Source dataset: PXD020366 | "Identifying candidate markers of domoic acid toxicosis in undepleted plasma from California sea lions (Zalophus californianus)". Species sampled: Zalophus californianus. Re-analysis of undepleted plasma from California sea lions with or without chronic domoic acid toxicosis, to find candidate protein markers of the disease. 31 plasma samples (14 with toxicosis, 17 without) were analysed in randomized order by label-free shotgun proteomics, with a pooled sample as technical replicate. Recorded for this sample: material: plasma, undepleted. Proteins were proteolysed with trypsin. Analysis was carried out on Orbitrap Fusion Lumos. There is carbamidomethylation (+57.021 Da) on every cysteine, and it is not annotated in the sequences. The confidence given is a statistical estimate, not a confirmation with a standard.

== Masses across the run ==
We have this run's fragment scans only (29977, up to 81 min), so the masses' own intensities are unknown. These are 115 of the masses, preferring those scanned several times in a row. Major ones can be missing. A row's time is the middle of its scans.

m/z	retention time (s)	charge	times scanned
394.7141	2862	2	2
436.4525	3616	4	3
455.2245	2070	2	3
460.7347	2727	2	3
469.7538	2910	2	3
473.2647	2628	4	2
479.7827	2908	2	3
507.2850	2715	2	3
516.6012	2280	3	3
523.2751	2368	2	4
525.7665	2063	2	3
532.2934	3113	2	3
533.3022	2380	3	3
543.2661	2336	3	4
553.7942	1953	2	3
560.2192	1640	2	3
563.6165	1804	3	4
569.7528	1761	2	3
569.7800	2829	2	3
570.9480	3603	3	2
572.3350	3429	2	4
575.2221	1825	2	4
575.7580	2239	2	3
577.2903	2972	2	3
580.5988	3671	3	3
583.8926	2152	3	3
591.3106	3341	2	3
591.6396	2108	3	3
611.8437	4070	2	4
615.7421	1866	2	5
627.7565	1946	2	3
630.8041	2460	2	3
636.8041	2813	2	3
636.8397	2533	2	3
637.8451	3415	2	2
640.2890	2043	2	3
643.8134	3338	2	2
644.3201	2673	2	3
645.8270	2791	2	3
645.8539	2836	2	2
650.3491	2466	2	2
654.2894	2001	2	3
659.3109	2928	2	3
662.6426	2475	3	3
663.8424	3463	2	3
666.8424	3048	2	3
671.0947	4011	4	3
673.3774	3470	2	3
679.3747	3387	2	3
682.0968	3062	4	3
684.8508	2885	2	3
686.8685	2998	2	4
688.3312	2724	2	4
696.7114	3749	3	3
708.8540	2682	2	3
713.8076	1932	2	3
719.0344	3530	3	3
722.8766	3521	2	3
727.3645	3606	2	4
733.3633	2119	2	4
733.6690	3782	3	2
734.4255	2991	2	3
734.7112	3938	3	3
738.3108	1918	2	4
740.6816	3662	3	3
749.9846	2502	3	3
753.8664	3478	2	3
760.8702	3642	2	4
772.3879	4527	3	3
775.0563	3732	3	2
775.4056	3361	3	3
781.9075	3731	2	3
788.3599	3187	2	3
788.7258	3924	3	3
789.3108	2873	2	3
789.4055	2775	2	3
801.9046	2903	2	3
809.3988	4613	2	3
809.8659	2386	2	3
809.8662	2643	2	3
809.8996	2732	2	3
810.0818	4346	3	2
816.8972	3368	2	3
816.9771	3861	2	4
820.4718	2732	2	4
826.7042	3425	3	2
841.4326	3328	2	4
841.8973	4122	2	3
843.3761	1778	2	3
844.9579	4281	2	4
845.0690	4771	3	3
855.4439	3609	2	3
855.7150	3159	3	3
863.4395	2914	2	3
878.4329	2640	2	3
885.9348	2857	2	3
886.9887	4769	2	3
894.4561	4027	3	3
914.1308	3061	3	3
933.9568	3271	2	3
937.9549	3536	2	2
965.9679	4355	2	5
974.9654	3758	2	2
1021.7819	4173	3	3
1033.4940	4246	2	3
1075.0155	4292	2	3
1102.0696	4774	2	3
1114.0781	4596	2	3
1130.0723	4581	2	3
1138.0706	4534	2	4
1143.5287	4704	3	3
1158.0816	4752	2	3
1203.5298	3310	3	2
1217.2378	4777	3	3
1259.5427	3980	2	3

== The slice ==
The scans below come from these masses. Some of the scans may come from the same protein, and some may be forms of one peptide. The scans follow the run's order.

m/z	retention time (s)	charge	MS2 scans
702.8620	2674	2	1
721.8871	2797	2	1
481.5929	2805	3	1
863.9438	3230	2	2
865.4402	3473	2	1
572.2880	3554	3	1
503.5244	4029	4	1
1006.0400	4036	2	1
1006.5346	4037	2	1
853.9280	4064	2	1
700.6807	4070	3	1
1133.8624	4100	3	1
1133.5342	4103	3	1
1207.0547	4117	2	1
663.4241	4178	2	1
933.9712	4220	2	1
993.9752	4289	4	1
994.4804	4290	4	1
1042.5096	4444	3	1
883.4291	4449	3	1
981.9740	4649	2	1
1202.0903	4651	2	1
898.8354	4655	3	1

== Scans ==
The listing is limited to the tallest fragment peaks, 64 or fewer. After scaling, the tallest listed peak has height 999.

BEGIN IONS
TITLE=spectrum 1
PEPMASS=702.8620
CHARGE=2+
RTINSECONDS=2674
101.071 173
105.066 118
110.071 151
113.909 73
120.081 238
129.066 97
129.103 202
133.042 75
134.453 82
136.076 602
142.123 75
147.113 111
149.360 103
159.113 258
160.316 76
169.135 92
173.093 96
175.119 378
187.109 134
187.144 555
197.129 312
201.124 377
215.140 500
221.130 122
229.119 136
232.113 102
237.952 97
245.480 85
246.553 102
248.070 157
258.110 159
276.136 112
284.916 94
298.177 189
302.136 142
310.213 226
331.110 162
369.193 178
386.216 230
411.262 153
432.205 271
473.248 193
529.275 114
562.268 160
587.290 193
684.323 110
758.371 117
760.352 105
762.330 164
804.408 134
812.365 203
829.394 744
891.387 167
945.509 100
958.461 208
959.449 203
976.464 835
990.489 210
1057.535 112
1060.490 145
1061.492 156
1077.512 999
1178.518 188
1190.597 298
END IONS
Assignment: LTITFQNNSPNR (0.99)
From: Coagulation factor XIII A chain (F13A1, A0A6J2DP54)
Peak identities: [(101.071, "immonium Q"), (120.081, "immonium F"), (175.119, "y1"), (187.144, "a2"), (197.129, "b2-H2O"), (215.140, "b2"), (276.136, "int FQ"), (310.213, "b3-H2O"), (369.193, "y3-NH3"), (386.216, "y3"), (411.262, "b4-H2O"), (473.248, "y4"), (587.290, "y5"), (812.365, "y7-NH3"), (829.394, "y7"), (958.461, "y8-H2O"), (976.464, "y8"), (1060.490, "y9-NH3"), (1061.492, "y9-NH3 M+1"), (1077.512, "y9"), (1190.597, "y10")]

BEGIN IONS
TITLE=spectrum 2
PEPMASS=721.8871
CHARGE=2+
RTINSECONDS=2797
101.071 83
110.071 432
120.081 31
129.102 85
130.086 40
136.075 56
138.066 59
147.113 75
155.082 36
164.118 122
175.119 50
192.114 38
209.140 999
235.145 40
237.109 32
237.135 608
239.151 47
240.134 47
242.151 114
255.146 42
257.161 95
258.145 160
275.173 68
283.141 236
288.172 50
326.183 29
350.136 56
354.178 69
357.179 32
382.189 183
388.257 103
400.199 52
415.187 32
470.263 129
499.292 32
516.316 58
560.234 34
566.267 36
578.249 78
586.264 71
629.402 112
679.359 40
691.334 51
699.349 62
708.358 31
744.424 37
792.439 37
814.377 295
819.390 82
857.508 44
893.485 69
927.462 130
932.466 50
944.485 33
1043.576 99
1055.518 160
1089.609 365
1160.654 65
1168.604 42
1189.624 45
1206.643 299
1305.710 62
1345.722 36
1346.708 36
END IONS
Assignment: HVYGELDLQIQK (0.99)
From: Coagulation factor XIII A chain (F13A1, A0A6J2DP54)
Peak identities: [(101.071, "immonium Q"), (110.071, "immonium H"), (129.102, "y1-H2O"), (130.086, "y1-NH3"), (136.075, "immonium Y"), (147.113, "y1"), (209.140, "a2"), (237.135, "b2"), (242.151, "int LQ"), (257.161, "y2-H2O"), (258.145, "y2-NH3"), (275.173, "y2"), (350.136, "int YGE"), (357.179, "int DLQ"), (382.189, "b3-H2O"), (388.257, "y3"), (400.199, "b3"), (415.187, "int GELD"), (470.263, "int LDLQ"), (499.292, "y4-NH3"), (516.316, "y4"), (586.264, "b5"), (629.402, "y5"), (699.349, "b6"), (744.424, "y6"), (814.377, "b7"), (857.508, "y7"), (927.462, "b8"), (1043.576, "y9"), (1055.518, "b9"), (1168.604, "b10"), (1189.624, "y10-NH3"), (1206.643, "y10"), (1305.710, "y11")]

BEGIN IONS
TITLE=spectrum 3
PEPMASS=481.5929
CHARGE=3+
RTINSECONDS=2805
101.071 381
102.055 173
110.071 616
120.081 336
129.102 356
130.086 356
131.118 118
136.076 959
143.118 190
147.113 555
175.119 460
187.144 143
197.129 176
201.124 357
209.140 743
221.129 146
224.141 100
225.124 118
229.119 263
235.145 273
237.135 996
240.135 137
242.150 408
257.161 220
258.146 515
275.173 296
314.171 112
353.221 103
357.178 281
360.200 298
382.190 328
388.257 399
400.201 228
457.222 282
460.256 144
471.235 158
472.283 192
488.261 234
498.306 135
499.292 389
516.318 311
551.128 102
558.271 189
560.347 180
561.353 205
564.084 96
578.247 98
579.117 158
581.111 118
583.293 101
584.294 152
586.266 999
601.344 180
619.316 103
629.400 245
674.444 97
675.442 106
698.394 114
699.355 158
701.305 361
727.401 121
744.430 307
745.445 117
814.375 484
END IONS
The same neutral mass as scan 2, in a different charge state and at about the same time. Shared peaks include scan 2's b6, b7, y1, y2, y3, y4, y5 and y6.
Assignment: HVYGELDLQIQK (0.99)
From: Coagulation factor XIII A chain (F13A1, A0A6J2DP54)
Peak identities: [(101.071, "immonium Q"), (102.055, "immonium E"), (110.071, "immonium H"), (129.102, "y1-H2O"), (130.086, "y1-NH3"), (136.076, "immonium Y"), (147.113, "y1"), (201.124, "int LD-CO"), (209.140, "a2"), (229.119, "int LD"), (237.135, "b2"), (242.150, "int LQ"), (257.161, "y2-H2O"), (258.146, "y2-NH3"), (275.173, "y2"), (357.178, "int DLQ"), (382.190, "b3-H2O"), (388.257, "y3"), (400.201, "b3"), (457.222, "b4"), (498.306, "y4-H2O"), (499.292, "y4-NH3"), (516.318, "y4"), (558.271, "a5"), (586.266, "b5"), (629.400, "y5"), (699.355, "b6"), (727.401, "y6-NH3"), (744.430, "y6"), (814.375, "b7")]

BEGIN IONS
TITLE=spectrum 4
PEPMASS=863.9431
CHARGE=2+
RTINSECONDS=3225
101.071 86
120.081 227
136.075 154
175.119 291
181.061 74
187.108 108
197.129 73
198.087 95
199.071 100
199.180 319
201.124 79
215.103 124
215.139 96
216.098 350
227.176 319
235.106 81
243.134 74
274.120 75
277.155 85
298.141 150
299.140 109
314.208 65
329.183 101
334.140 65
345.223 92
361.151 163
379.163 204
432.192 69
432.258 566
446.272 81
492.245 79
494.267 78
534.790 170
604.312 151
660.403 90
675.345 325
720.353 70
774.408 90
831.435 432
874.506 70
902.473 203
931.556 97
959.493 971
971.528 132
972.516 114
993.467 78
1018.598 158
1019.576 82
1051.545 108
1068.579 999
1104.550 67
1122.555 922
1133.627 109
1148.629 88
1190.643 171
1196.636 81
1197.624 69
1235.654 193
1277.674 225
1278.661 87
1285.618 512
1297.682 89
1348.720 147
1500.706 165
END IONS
Assignment: LLSQYYGAGVAGDSGLR (0.99)
From: N-acetylmuramoyl-L-alanine amidase isoform X1 (PGLYRP2, A0A6J2CH14)
Peak identities: [(101.071, "immonium Q"), (136.075, "immonium Y"), (175.119, "y1"), (198.087, "int SQ-H2O"), (199.180, "a2"), (201.124, "int LS"), (216.098, "int SQ"), (227.176, "b2"), (314.208, "b3"), (329.183, "int LSQ"), (345.223, "y3"), (361.151, "int SQY-H2O"), (379.163, "int SQY"), (432.258, "y4"), (492.245, "int LSQY"), (604.312, "y6"), (675.345, "y7"), (774.408, "y8"), (831.435, "y9"), (902.473, "y10"), (959.493, "y11"), (1104.550, "y12-H2O"), (1122.555, "y12"), (1285.618, "y13"), (1500.706, "y15")]

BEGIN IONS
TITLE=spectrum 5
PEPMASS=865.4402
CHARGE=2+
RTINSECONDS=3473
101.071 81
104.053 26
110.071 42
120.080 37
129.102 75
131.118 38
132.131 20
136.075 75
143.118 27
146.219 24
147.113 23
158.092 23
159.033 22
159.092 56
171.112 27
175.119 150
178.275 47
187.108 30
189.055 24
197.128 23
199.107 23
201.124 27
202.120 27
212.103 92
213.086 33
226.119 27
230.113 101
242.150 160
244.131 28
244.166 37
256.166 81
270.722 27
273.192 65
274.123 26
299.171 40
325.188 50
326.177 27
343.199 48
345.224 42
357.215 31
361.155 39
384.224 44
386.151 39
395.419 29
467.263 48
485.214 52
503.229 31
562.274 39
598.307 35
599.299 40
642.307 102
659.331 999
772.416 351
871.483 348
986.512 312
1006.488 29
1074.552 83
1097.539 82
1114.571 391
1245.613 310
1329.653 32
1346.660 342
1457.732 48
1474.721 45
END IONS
Assignment: AALQTMQDVLPGCAVR (0.99)
From: N-acetylmuramoyl-L-alanine amidase isoform X1 (PGLYRP2, A0A6J2CH14)
Peak identities: [(101.071, "immonium Q"), (104.053, "immonium M"), (143.118, "int AV-CO"), (158.092, "y1-NH3"), (171.112, "int AV"), (175.119, "y1"), (202.120, "int QT-CO"), (212.103, "int QT-H2O"), (230.113, "int QT"), (242.150, "int LQ"), (256.166, "b3"), (325.188, "int LQT-H2O"), (343.199, "int LQT"), (345.224, "y3"), (361.155, "int QTM"), (384.224, "b4"), (386.151, "int PGCA"), (467.263, "b5-H2O"), (562.274, "y5"), (598.307, "b6-H2O"), (642.307, "y6-NH3"), (659.331, "y6"), (772.416, "y7"), (871.483, "y8"), (986.512, "y9"), (1097.539, "y10-NH3"), (1114.571, "y10"), (1245.613, "y11"), (1346.660, "y12"), (1474.721, "y13")]

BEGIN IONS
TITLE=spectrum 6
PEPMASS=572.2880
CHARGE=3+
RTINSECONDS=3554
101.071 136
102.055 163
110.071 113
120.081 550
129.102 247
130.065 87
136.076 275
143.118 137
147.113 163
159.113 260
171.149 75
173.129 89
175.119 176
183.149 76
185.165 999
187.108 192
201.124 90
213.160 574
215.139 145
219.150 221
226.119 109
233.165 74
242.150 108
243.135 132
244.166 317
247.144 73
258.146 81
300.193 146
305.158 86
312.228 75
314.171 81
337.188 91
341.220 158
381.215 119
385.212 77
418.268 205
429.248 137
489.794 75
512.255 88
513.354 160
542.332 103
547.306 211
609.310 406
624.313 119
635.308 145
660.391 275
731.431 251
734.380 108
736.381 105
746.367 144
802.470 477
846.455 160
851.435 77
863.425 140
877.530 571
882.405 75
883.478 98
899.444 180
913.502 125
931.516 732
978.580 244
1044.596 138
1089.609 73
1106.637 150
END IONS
Assignment: KETFEVELEPMSFK as its M+1 isotope (0.95)
From: Coagulation factor XIII A chain (F13A1, A0A6J2DP54)
Peak identities: [(102.055, "immonium E"), (120.081, "immonium F"), (129.102, "y1-H2O"), (147.113, "y1"), (258.146, "b2"), (305.158, "y5^2+"), (381.215, "y3"), (512.255, "y4"), (609.310, "y5"), (635.308, "b5"), (734.380, "b6"), (851.435, "y7"), (863.425, "b7")]

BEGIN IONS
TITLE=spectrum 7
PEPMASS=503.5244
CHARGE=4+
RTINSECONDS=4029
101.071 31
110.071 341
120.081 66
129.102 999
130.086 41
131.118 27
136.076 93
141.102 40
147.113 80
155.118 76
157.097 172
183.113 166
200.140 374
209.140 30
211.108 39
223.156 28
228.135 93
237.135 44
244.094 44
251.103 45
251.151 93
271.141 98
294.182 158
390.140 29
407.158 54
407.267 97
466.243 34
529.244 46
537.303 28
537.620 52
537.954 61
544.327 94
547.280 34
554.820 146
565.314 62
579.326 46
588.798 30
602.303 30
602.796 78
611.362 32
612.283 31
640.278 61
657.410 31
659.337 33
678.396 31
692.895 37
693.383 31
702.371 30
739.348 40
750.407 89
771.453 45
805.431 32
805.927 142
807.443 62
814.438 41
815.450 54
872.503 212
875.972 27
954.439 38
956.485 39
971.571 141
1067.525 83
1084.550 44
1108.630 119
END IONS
Assignment: GVNLQDYLHVTNIHLFK (0.99)
From: Coagulation factor XIII A chain (F13A1, A0A6J2DP54)
Peak identities: [(101.071, "immonium Q"), (110.071, "immonium H"), (120.081, "immonium F"), (129.102, "a2"), (130.086, "y1-NH3"), (136.076, "immonium Y"), (147.113, "y1"), (157.097, "b2"), (200.140, "int NL-CO"), (209.140, "int HV-CO"), (223.156, "int LH-CO"), (228.135, "int NL"), (237.135, "int HV"), (244.094, "int QD"), (251.151, "int LH"), (271.141, "b3"), (294.182, "y2"), (407.158, "int QDY"), (407.267, "y3"), (466.243, "int TNIH"), (529.244, "int DYLH"), (544.327, "y4"), (554.820, "y9^2+"), (611.362, "y10^2+"), (657.410, "y5"), (692.895, "y11^2+"), (750.407, "y12^2+"), (771.453, "y6"), (805.431, "y13-H2O^2+"), (805.927, "y13-NH3^2+"), (814.438, "y13^2+"), (872.503, "y7"), (971.571, "y8"), (1108.630, "y9")]

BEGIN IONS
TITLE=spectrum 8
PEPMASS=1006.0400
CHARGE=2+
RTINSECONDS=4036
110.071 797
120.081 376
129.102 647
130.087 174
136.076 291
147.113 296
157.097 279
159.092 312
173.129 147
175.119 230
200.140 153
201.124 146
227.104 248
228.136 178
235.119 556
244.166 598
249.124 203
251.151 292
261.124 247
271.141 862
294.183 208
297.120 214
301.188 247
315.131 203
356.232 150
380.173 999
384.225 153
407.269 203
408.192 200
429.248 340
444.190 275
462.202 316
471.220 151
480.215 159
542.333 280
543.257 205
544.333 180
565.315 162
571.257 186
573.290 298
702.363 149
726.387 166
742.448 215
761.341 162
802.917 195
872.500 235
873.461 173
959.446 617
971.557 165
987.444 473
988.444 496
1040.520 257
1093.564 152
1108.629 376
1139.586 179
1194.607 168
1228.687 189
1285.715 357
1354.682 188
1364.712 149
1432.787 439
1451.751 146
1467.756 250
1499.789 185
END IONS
Same neutral mass as scan 7, at another charge and at about the same time. The peaks in common include that scan's b3, y1, y2, y3, y4, y7, y8 and y9.
Assignment: GVNLQDYLHVTNIHLFK (0.99)
From: Coagulation factor XIII A chain (F13A1, A0A6J2DP54)
Peak identities: [(110.071, "immonium H"), (120.081, "immonium F"), (129.102, "a2"), (130.087, "y1-NH3"), (136.076, "immonium Y"), (147.113, "y1"), (157.097, "b2"), (271.141, "b3"), (294.183, "y2"), (356.232, "a4"), (384.225, "b4"), (407.269, "y3"), (471.220, "int NLQD"), (544.333, "y4"), (802.917, "b14^2+"), (872.500, "y7"), (971.557, "y8"), (1040.520, "b9"), (1108.629, "y9"), (1139.586, "b10"), (1354.682, "b12"), (1467.756, "b13"), (1499.789, "y12")]

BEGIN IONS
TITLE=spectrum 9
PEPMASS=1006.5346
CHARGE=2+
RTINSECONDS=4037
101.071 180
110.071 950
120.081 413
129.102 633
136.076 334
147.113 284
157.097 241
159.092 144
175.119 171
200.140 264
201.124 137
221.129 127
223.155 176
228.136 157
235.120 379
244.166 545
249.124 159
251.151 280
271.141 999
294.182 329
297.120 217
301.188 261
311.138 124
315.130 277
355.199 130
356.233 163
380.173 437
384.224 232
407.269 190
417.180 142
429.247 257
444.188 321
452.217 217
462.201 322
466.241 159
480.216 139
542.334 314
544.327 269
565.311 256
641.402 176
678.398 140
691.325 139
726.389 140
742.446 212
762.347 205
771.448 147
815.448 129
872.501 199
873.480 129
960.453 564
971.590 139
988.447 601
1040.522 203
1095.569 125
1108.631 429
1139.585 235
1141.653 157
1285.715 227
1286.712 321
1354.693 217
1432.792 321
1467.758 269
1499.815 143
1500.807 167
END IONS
Assignment: GVNLQDYLHVTNIHLFK as its M+1 isotope (0.90)
From: Coagulation factor XIII A chain (F13A1, A0A6J2DP54)
Peak identities: [(101.071, "immonium Q"), (110.071, "immonium H"), (120.081, "immonium F"), (129.102, "a2"), (136.076, "immonium Y"), (147.113, "y1"), (157.097, "b2"), (271.141, "b3"), (294.182, "y2"), (356.233, "a4"), (384.224, "b4"), (407.269, "y3"), (466.241, "int TNIH"), (544.327, "y4"), (771.448, "y6"), (872.501, "y7"), (1040.522, "b9"), (1108.631, "y9"), (1139.585, "b10"), (1354.693, "b12"), (1467.758, "b13"), (1499.815, "y12"), (1500.807, "y12 M+1")]

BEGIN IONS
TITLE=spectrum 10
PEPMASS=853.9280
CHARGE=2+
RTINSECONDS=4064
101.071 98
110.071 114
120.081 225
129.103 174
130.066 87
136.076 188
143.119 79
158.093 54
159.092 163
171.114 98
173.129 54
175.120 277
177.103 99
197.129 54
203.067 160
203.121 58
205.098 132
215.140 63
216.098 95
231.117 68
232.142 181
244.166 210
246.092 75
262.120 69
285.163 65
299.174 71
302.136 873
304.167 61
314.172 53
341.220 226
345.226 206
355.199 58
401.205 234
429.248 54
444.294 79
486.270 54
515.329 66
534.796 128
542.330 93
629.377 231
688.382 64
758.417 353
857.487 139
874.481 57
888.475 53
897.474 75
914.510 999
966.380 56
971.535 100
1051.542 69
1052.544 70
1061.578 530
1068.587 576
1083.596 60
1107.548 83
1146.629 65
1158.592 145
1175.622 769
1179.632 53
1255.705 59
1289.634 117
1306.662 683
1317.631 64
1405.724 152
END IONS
Assignment: SDVVMNFGVENAVLGR (0.99)
From: Coagulation factor XIII A chain (F13A1, A0A6J2DP54)
Peak identities: [(120.081, "immonium F"), (143.119, "int AV-CO"), (158.093, "y1-NH3"), (171.114, "int AV"), (175.120, "y1"), (177.103, "int FG-CO"), (203.067, "b2"), (203.121, "int VM-CO"), (205.098, "int FG"), (231.117, "int VM"), (232.142, "y2"), (246.092, "int MN"), (262.120, "int NF"), (302.136, "b3"), (304.167, "int FGV"), (314.172, "int DVV"), (341.220, "int AVLG"), (345.226, "y3"), (401.205, "b4"), (429.248, "y8^2+"), (444.294, "y4"), (515.329, "y5"), (629.377, "y6"), (758.417, "y7"), (857.487, "y8"), (897.474, "y9-NH3"), (914.510, "y9"), (1061.578, "y10"), (1158.592, "y11-NH3"), (1175.622, "y11"), (1289.634, "y12-NH3"), (1306.662, "y12"), (1405.724, "y13")]

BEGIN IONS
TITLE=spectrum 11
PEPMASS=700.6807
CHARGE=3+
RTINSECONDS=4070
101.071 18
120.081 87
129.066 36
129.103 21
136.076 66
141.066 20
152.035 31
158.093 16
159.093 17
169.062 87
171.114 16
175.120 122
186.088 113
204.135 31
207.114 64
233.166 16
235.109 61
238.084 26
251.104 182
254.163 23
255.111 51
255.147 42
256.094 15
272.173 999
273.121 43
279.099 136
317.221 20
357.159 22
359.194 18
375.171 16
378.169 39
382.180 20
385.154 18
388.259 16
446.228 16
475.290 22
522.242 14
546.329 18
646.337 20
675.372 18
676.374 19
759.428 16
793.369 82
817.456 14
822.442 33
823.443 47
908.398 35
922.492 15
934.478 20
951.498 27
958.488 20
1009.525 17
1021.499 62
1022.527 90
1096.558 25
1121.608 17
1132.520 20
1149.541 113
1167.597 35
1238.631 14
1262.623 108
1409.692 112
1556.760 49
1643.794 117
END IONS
Assignment: GQSFFIQIDFNRPYDPR (0.70)
From: Coagulation factor XIII A chain (F13A1, A0A6J2DP54), if the peptide is right
Peak identities: [(101.071, "immonium Q"), (120.081, "immonium F"), (136.076, "immonium Y"), (158.093, "a2"), (169.062, "b2-NH3"), (175.120, "y1"), (186.088, "b2"), (207.114, "int SF-CO"), (235.109, "int SF"), (254.163, "y2-H2O"), (255.111, "b3-H2O"), (255.147, "y2-NH3"), (256.094, "b3-NH3"), (272.173, "y2"), (273.121, "b3")]
Apparently also in the isolation window: DYVAQFEASALGK/2 at m/z 699.85, with y2 204.135, b2 279.099, y3 317.221, b3 378.169, y4 388.259, y5 475.290, y7 675.372

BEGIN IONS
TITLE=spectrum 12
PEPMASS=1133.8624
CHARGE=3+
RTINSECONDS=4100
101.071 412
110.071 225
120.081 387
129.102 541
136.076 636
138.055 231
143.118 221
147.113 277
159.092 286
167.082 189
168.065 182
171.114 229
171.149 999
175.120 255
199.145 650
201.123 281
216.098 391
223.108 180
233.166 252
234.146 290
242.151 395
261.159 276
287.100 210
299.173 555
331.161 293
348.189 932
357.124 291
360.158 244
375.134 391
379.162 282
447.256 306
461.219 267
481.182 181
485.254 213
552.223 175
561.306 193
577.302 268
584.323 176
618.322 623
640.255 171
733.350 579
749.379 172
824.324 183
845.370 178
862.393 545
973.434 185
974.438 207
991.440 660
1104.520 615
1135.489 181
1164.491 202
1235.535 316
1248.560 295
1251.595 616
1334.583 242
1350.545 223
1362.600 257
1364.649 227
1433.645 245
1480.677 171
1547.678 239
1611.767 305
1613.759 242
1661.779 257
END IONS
Assignment: VVTNYFSAHDNNANLQMDIFLEEDGNVNSK as its M+1 isotope (0.98)
From: Coagulation factor XIII A chain (F13A1, A0A6J2DP54)
Peak identities: [(101.071, "immonium Q"), (110.071, "immonium H"), (120.081, "immonium F"), (129.102, "y1-H2O"), (136.076, "immonium Y"), (147.113, "y1"), (171.149, "a2"), (199.145, "b2"), (201.123, "int VT"), (216.098, "int TN"), (233.166, "int IF-CO"), (234.146, "y2"), (242.151, "int LQ"), (261.159, "int IF"), (287.100, "int DGN"), (299.173, "int ANL"), (331.161, "y3-NH3"), (348.189, "y3"), (360.158, "int MDI"), (375.134, "int QMD"), (379.162, "int TNY"), (447.256, "y4"), (481.182, "int HDNN"), (561.306, "y5"), (577.302, "b5"), (618.322, "y6"), (733.350, "y7"), (845.370, "y8-NH3"), (862.393, "y8"), (973.434, "y9-H2O"), (974.438, "y9-H2O M+1"), (991.440, "y9"), (1104.520, "y10"), (1248.560, "b11"), (1251.595, "y11"), (1362.600, "b12"), (1433.645, "b13"), (1547.678, "b14")]

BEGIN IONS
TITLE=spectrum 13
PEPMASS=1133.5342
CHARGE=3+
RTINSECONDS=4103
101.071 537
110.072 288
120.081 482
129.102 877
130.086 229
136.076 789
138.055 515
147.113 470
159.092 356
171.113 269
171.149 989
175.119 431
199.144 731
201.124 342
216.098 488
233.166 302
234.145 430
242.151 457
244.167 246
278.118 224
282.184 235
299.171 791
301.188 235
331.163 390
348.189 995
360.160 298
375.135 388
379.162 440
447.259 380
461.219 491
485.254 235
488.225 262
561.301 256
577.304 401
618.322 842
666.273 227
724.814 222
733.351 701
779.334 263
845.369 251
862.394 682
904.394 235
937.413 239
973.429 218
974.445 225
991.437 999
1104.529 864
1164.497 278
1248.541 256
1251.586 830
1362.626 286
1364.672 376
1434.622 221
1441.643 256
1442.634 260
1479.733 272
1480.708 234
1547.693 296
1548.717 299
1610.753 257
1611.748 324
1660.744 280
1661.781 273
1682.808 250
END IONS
Assignment: VVTNYFSAHDNNANLQMDIFLEEDGNVNSK (0.90)
From: Coagulation factor XIII A chain (F13A1, A0A6J2DP54)
Peak identities: [(101.071, "immonium Q"), (110.072, "immonium H"), (120.081, "immonium F"), (129.102, "y1-H2O"), (130.086, "y1-NH3"), (136.076, "immonium Y"), (147.113, "y1"), (171.149, "a2"), (199.144, "b2"), (201.124, "int VT"), (216.098, "int TN"), (234.145, "y2"), (242.151, "int LQ"), (282.184, "b3-H2O"), (299.171, "int ANL"), (331.163, "y3-NH3"), (348.189, "y3"), (360.160, "int MDI"), (375.135, "int QMD"), (379.162, "int TNY"), (447.259, "y4"), (561.301, "y5"), (577.304, "b5"), (618.322, "y6"), (733.351, "y7"), (845.369, "y8-NH3"), (862.394, "y8"), (973.429, "y9-H2O"), (991.437, "y9"), (1104.529, "y10"), (1251.586, "y11"), (1362.626, "b12"), (1364.672, "y12"), (1547.693, "b14"), (1610.753, "y14"), (1611.748, "y14 M+1")]

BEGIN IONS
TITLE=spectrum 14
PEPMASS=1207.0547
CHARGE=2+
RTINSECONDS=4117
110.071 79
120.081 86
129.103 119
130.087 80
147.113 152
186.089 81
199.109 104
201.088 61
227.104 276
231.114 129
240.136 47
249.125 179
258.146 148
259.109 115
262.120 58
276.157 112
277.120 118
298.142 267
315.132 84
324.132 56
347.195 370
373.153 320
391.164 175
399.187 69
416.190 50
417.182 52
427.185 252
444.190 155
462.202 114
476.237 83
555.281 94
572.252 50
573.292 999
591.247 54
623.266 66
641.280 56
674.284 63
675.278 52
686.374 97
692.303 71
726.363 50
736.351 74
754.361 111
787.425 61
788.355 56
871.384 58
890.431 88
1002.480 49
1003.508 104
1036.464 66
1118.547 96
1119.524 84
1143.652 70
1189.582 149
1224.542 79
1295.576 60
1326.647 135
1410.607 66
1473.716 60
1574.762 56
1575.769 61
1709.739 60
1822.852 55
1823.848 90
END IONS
Assignment: no confident match

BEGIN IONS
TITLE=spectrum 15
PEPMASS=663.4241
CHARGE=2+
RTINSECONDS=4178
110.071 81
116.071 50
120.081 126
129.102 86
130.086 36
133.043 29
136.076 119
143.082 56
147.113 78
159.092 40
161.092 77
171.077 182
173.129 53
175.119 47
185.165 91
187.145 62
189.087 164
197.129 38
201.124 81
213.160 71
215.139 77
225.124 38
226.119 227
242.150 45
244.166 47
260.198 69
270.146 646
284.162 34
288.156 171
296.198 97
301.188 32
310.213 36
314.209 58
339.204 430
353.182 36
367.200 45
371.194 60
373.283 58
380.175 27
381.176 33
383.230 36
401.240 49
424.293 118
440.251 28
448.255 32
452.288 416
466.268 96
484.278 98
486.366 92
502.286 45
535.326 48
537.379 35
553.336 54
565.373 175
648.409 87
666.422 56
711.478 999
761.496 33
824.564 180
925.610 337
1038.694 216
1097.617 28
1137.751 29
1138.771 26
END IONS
Assignment: STVLTIPQLIIK (0.99)
From: Coagulation factor XIII A chain (F13A1, A0A6J2DP54)
Peak identities: [(129.102, "y1-H2O"), (130.086, "y1-NH3"), (147.113, "y1"), (161.092, "a2"), (171.077, "b2-H2O"), (173.129, "int TV-CO"), (185.165, "int VL-CO"), (187.145, "int LT-CO"), (189.087, "b2"), (197.129, "int LT-H2O"), (201.124, "int TV"), (213.160, "int VL"), (215.139, "int LT"), (226.119, "int PQ"), (242.150, "int QL"), (260.198, "y2"), (270.146, "b3-H2O"), (288.156, "b3"), (296.198, "int TVL-H2O"), (314.209, "int TVL"), (339.204, "int IPQ"), (373.283, "y3"), (383.230, "b4-H2O"), (401.240, "b4"), (440.251, "int TIPQ"), (452.288, "int IPQL"), (484.278, "b5-H2O"), (486.366, "y4"), (502.286, "b5"), (565.373, "int PQLII"), (711.478, "y6"), (824.564, "y7"), (925.610, "y8"), (1038.694, "y9")]

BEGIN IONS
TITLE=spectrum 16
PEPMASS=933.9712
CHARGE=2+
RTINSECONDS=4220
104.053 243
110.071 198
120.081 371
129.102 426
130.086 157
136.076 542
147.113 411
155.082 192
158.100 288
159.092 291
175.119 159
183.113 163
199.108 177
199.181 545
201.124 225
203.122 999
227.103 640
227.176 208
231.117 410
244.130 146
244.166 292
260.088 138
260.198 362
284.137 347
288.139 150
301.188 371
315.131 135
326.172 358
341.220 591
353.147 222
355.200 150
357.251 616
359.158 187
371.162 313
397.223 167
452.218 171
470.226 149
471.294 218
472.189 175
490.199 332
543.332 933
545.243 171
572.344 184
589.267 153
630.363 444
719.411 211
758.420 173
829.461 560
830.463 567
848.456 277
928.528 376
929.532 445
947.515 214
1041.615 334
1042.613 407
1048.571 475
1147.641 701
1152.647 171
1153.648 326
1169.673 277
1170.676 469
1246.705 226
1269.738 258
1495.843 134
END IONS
Assignment: MVGSDMVVTVEFTNPLK (0.99)
From: Coagulation factor XIII A chain (F13A1, A0A6J2DP54)
Peak identities: [(104.053, "immonium M"), (120.081, "immonium F"), (129.102, "y1-H2O"), (130.086, "y1-NH3"), (147.113, "y1"), (203.122, "a2"), (231.117, "b2"), (244.130, "int VGS"), (260.088, "int GSD"), (260.198, "y2"), (288.139, "b3"), (357.251, "y3"), (359.158, "int VGSD"), (471.294, "y4"), (472.189, "b5-H2O"), (490.199, "b5"), (572.344, "y5"), (719.411, "y6"), (848.456, "y7"), (947.515, "y8"), (1048.571, "y9"), (1147.641, "y10"), (1246.705, "y11")]
Apparently also in the isolation window: LLSGPEVQLVAQSPWLK/2 at m/z 933.03, with b2 227.176, y4 543.332, y5 630.363, y6 758.420, y7 829.461, y8 928.528, y9 1041.615, y10 1169.673

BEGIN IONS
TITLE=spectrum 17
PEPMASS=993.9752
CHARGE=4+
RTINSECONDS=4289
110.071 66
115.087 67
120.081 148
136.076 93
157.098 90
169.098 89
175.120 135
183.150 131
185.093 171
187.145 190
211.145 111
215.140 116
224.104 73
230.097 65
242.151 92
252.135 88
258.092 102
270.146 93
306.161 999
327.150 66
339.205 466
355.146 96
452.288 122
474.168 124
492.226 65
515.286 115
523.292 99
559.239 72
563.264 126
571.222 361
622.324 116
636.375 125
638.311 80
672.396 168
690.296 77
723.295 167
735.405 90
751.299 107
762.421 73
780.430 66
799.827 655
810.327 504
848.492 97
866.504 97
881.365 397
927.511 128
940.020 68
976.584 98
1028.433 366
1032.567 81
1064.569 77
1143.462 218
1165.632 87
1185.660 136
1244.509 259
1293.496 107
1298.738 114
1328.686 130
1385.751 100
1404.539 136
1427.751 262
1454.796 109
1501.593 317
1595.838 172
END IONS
Assignment: GSPSPLQLPLGFLYVHHTYVPAPPCTDFASCAADMR (0.90)
From: N-acetylmuramoyl-L-alanine amidase isoform X1 (PGLYRP2, A0A6J2CH14)
Peak identities: [(110.071, "immonium H"), (120.081, "immonium F"), (136.076, "immonium Y"), (157.098, "int SP-CO"), (169.098, "int PA"), (175.120, "y1"), (183.150, "int PL-CO"), (185.093, "int SP"), (211.145, "int PL"), (224.104, "b3-H2O"), (230.097, "int PC-CO"), (242.151, "int LQ"), (258.092, "int PC"), (306.161, "y2"), (339.205, "int PLQ"), (355.146, "int PPC"), (452.288, "int PLQL"), (474.168, "int PCTD"), (492.226, "y4"), (523.292, "int FLYV"), (563.264, "y5"), (571.222, "int PPCTD"), (636.375, "int PSPLQL"), (723.295, "y6"), (751.299, "y13^2+"), (762.421, "b8-H2O"), (780.430, "b8"), (799.827, "y14^2+"), (810.327, "y7"), (881.365, "y8"), (1028.433, "y9"), (1143.462, "y10"), (1244.509, "y11"), (1404.539, "y12"), (1501.593, "y13")]

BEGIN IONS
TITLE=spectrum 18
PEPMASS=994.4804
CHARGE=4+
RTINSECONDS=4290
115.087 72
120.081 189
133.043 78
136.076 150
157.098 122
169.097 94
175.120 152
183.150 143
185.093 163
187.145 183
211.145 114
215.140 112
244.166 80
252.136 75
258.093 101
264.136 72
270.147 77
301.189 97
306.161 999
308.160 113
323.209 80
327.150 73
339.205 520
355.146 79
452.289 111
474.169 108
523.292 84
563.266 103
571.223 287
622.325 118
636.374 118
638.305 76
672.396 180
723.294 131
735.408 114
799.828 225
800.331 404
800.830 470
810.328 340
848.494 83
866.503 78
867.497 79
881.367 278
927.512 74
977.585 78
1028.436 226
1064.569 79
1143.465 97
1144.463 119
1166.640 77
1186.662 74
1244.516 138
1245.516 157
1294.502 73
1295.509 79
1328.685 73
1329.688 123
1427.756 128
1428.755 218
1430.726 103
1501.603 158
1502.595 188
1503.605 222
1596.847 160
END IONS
Assignment: GSPSPLQLPLGFLYVHHTYVPAPPCTDFASCAADMR as its M+2 isotope (0.90)
From: N-acetylmuramoyl-L-alanine amidase isoform X1 (PGLYRP2, A0A6J2CH14)
Peak identities: [(120.081, "immonium F"), (133.043, "immonium C(cam)"), (136.076, "immonium Y"), (175.120, "y1"), (306.161, "y2"), (339.205, "int PLQ"), (355.146, "int PPC"), (452.289, "int PLQL"), (474.169, "int PCTD"), (523.292, "int FLYV"), (563.266, "y5"), (571.223, "int PPCTD"), (636.374, "int PSPLQL"), (723.294, "y6"), (799.828, "y14^2+"), (800.331, "y14^2+ M+1"), (800.830, "y14^2+ M+2"), (810.328, "y7"), (881.367, "y8"), (1028.436, "y9"), (1143.465, "y10"), (1144.463, "y10 M+1"), (1244.516, "y11"), (1245.516, "y11 M+1"), (1501.603, "y13"), (1502.595, "y13 M+1"), (1503.605, "y13 M+2")]

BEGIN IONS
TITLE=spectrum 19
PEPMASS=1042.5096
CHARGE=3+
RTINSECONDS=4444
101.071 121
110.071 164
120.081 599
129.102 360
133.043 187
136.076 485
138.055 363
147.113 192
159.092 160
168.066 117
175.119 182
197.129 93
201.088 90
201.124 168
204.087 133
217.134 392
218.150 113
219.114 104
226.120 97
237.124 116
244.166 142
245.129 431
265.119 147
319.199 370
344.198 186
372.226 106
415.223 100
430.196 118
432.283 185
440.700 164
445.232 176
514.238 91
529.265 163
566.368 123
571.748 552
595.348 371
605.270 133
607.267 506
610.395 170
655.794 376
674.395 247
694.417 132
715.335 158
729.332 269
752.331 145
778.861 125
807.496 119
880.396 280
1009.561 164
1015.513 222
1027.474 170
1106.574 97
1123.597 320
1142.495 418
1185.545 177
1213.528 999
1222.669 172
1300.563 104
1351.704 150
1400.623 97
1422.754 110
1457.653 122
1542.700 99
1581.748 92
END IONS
Assignment: HGHICFQFDAPFVFAEVNSDLVYITAK (0.99)
From: Coagulation factor XIII A chain (F13A1, A0A6J2DP54)
Peak identities: [(101.071, "immonium Q"), (110.071, "immonium H"), (120.081, "immonium F"), (129.102, "y1-H2O"), (133.043, "immonium C(cam)"), (136.076, "immonium Y"), (147.113, "y1"), (201.088, "int AE"), (201.124, "y2-NH3"), (217.134, "int PF-CO"), (218.150, "y2"), (219.114, "int FA"), (245.129, "int PF"), (319.199, "y3"), (344.198, "int PFV"), (415.223, "int SDLV"), (430.196, "int EVNS"), (432.283, "y4"), (440.700, "b7^2+"), (445.232, "b4"), (514.238, "b8^2+"), (571.748, "b9^2+"), (595.348, "y5"), (605.270, "b5"), (607.267, "b10^2+"), (655.794, "b11^2+"), (694.417, "y6"), (729.332, "b12^2+"), (752.331, "b6"), (778.861, "b13^2+"), (807.496, "y7"), (880.396, "b7"), (1009.561, "y9"), (1027.474, "b8"), (1106.574, "y10-NH3"), (1123.597, "y10"), (1142.495, "b9"), (1213.528, "b10"), (1222.669, "y11"), (1351.704, "y12"), (1422.754, "y13"), (1457.653, "b12")]

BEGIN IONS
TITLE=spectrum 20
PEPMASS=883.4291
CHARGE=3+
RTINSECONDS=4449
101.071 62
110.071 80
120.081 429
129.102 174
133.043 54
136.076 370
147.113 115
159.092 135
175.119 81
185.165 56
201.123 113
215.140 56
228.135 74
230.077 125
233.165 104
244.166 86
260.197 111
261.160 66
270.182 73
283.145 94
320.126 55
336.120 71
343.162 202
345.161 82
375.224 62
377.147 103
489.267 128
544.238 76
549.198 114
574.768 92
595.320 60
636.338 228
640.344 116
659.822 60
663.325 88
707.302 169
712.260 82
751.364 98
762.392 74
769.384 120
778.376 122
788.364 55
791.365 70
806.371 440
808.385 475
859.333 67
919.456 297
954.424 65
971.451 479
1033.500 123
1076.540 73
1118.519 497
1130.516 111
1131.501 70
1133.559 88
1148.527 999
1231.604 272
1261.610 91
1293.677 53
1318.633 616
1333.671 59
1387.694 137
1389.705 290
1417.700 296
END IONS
Assignment: EREEYVLNDIGVIFYGDFNDIK (0.90)
From: Coagulation factor XIII A chain (F13A1, A0A6J2DP54)
Peak identities: [(120.081, "immonium F"), (129.102, "y1-H2O"), (136.076, "immonium Y"), (147.113, "y1"), (228.135, "int LN"), (230.077, "int ND"), (233.165, "int IF-CO"), (260.197, "y2"), (261.160, "int IF"), (270.182, "int IGV"), (320.126, "int GDF"), (336.120, "int YGD"), (343.162, "int LND"), (375.224, "y3"), (377.147, "int DFN"), (489.267, "y4"), (544.238, "b4"), (574.768, "b9^2+"), (636.338, "y5"), (659.822, "b11^2+"), (707.302, "b5"), (751.364, "y6"), (778.376, "a6"), (788.364, "b6-H2O"), (791.365, "y7-NH3"), (806.371, "b6"), (808.385, "y7"), (919.456, "b7"), (954.424, "y8-NH3"), (971.451, "y8"), (1033.500, "b8"), (1118.519, "y9"), (1130.516, "b9-H2O"), (1131.501, "b9-NH3"), (1148.527, "b9"), (1231.604, "y10"), (1261.610, "b10"), (1318.633, "b11"), (1387.694, "y12"), (1389.705, "a12"), (1417.700, "b12")]

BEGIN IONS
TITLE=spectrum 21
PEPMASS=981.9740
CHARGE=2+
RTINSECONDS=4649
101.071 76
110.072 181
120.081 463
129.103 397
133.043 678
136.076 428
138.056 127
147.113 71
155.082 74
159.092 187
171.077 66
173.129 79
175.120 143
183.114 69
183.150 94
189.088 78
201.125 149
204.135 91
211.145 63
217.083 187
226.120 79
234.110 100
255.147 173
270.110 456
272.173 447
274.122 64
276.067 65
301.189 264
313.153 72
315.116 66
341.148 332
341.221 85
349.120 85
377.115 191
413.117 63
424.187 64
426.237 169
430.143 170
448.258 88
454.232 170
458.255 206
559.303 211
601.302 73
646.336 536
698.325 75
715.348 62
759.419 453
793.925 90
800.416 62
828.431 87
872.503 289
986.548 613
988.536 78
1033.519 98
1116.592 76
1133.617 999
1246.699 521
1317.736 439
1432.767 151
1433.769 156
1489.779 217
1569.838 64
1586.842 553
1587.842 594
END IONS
Assignment: TDCPGDALFNLLSTWPR (0.99)
From: N-acetylmuramoyl-L-alanine amidase isoform X1 (PGLYRP2, A0A6J2CH14)
Peak identities: [(120.081, "immonium F"), (133.043, "immonium C(cam)"), (155.082, "int PG"), (159.092, "immonium W"), (173.129, "int LS-CO"), (175.120, "y1"), (183.114, "int LS-H2O"), (189.088, "a2"), (201.125, "int LS"), (217.083, "b2"), (255.147, "y2-NH3"), (270.110, "int PGD"), (272.173, "y2"), (276.067, "int DC"), (315.116, "int CPG"), (341.148, "int PGDA"), (341.221, "int NLL"), (349.120, "a3"), (377.115, "b3"), (430.143, "int DCPG"), (454.232, "int PGDAL"), (458.255, "y3"), (559.303, "y4"), (601.302, "int PGDALF"), (646.336, "y5"), (759.419, "y6"), (793.925, "y14^2+"), (872.503, "y7"), (986.548, "y8"), (1116.592, "y9-NH3"), (1133.617, "y9"), (1246.699, "y10"), (1317.736, "y11"), (1432.767, "y12"), (1433.769, "y12 M+1"), (1489.779, "y13"), (1586.842, "y14"), (1587.842, "y14 M+1")]

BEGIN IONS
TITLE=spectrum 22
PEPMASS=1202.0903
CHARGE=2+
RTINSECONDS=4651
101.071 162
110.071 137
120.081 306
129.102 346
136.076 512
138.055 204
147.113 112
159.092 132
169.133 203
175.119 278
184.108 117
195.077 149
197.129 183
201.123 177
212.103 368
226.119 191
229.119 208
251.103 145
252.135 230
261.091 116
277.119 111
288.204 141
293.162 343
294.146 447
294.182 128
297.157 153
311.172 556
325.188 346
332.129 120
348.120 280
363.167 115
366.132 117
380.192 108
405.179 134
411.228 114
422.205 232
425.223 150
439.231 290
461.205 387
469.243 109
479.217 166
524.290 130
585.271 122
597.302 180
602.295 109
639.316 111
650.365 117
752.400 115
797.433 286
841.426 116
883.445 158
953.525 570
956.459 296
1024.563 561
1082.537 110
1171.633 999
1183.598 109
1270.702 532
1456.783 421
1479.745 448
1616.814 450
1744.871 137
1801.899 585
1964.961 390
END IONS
Assignment: NPVQYGQCWVFAGVFNTFLR (0.99)
From: Coagulation factor XIII A chain (F13A1, A0A6J2DP54)
Peak identities: [(101.071, "immonium Q"), (120.081, "immonium F"), (136.076, "immonium Y"), (159.092, "immonium W"), (169.133, "int PV-CO"), (175.119, "y1"), (184.108, "a2"), (195.077, "b2-NH3"), (197.129, "int PV"), (212.103, "b2"), (288.204, "y2"), (293.162, "b3-H2O"), (294.146, "b3-NH3"), (311.172, "b3"), (325.188, "int PVQ"), (363.167, "int FNT"), (422.205, "b4-NH3"), (439.231, "b4"), (585.271, "b5-NH3"), (602.295, "b5"), (650.365, "y5"), (797.433, "y6"), (953.525, "y8"), (1024.563, "y9"), (1171.633, "y10"), (1270.702, "y11"), (1456.783, "y12"), (1616.814, "y13"), (1744.871, "y14"), (1801.899, "y15"), (1964.961, "y16")]

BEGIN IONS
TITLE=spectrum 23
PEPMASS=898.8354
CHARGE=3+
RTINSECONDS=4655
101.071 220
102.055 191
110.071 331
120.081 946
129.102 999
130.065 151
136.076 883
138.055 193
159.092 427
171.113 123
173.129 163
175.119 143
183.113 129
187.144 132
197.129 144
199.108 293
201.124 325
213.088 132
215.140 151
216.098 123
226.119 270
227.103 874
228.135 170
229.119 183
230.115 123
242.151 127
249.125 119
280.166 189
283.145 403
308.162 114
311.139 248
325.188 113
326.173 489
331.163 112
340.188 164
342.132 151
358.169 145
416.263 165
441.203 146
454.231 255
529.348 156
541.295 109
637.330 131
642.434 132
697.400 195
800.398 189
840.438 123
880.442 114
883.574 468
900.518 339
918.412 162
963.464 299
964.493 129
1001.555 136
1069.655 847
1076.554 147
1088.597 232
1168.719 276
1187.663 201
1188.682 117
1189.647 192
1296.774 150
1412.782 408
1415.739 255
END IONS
Assignment: QNTAALTSAPTLTQQVWGALILLQR (0.90)
From: N-acetylmuramoyl-L-alanine amidase isoform X1 (PGLYRP2, A0A6J2CH14)
Peak identities: [(101.071, "a1"), (159.092, "immonium W"), (175.119, "y1"), (416.263, "y3"), (529.348, "y4"), (642.434, "y5"), (883.574, "y8"), (1069.655, "y9"), (1168.719, "y10"), (1296.774, "y11")]

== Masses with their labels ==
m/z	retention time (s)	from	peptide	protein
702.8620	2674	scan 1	LTITFQNNSPNR	F13A1
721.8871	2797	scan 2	HVYGELDLQIQK	F13A1
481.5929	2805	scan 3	HVYGELDLQIQK	F13A1
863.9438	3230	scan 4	LLSQYYGAGVAGDSGLR	PGLYRP2
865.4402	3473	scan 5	AALQTMQDVLPGCAVR	PGLYRP2
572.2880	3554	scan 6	KETFEVELEPMSFK as its M+1 isotope	F13A1
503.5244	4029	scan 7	GVNLQDYLHVTNIHLFK	F13A1
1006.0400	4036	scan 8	GVNLQDYLHVTNIHLFK	F13A1
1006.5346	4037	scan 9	GVNLQDYLHVTNIHLFK as its M+1 isotope	F13A1
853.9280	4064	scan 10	SDVVMNFGVENAVLGR	F13A1
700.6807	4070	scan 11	GQSFFIQIDFNRPYDPR (uncertain)	F13A1, if the peptide is right
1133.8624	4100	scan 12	VVTNYFSAHDNNANLQMDIFLEEDGNVNSK as its M+1 isotope	F13A1
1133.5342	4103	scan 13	VVTNYFSAHDNNANLQMDIFLEEDGNVNSK	F13A1
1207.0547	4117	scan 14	unlabelled	-
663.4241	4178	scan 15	STVLTIPQLIIK	F13A1
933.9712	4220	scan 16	MVGSDMVVTVEFTNPLK	F13A1
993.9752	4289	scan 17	GSPSPLQLPLGFLYVHHTYVPAPPCTDFASCAADMR	PGLYRP2
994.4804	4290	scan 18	GSPSPLQLPLGFLYVHHTYVPAPPCTDFASCAADMR as its M+2 isotope	PGLYRP2
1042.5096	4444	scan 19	HGHICFQFDAPFVFAEVNSDLVYITAK	F13A1
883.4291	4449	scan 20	EREEYVLNDIGVIFYGDFNDIK	F13A1
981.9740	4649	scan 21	TDCPGDALFNLLSTWPR	PGLYRP2
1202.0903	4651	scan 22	NPVQYGQCWVFAGVFNTFLR	F13A1
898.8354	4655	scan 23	QNTAALTSAPTLTQQVWGALILLQR	PGLYRP2

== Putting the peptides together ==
- Scans 1, 2, 3, 6, 7, 8, 9, 10, 12, 13, 15, 16, 19, 20 and 22: 11 peptides of Coagulation factor XIII A chain (F13A1, A0A6J2DP54). These scans cover residues 39-55, 201-222, 308-327, 335-364, 420-446, 517-532, 536-547, 571-584, 625-636, 642-658 and 717-728 of its 732 residues. Scan 11 may belong here too.
- Scans 4, 5, 17, 18, 21 and 23: 5 peptides of N-acetylmuramoyl-L-alanine amidase isoform X1 (PGLYRP2, A0A6J2CH14). These scans cover residues 345-361, 367-391, 441-476, 540-555 and 574-590 of its 622 residues.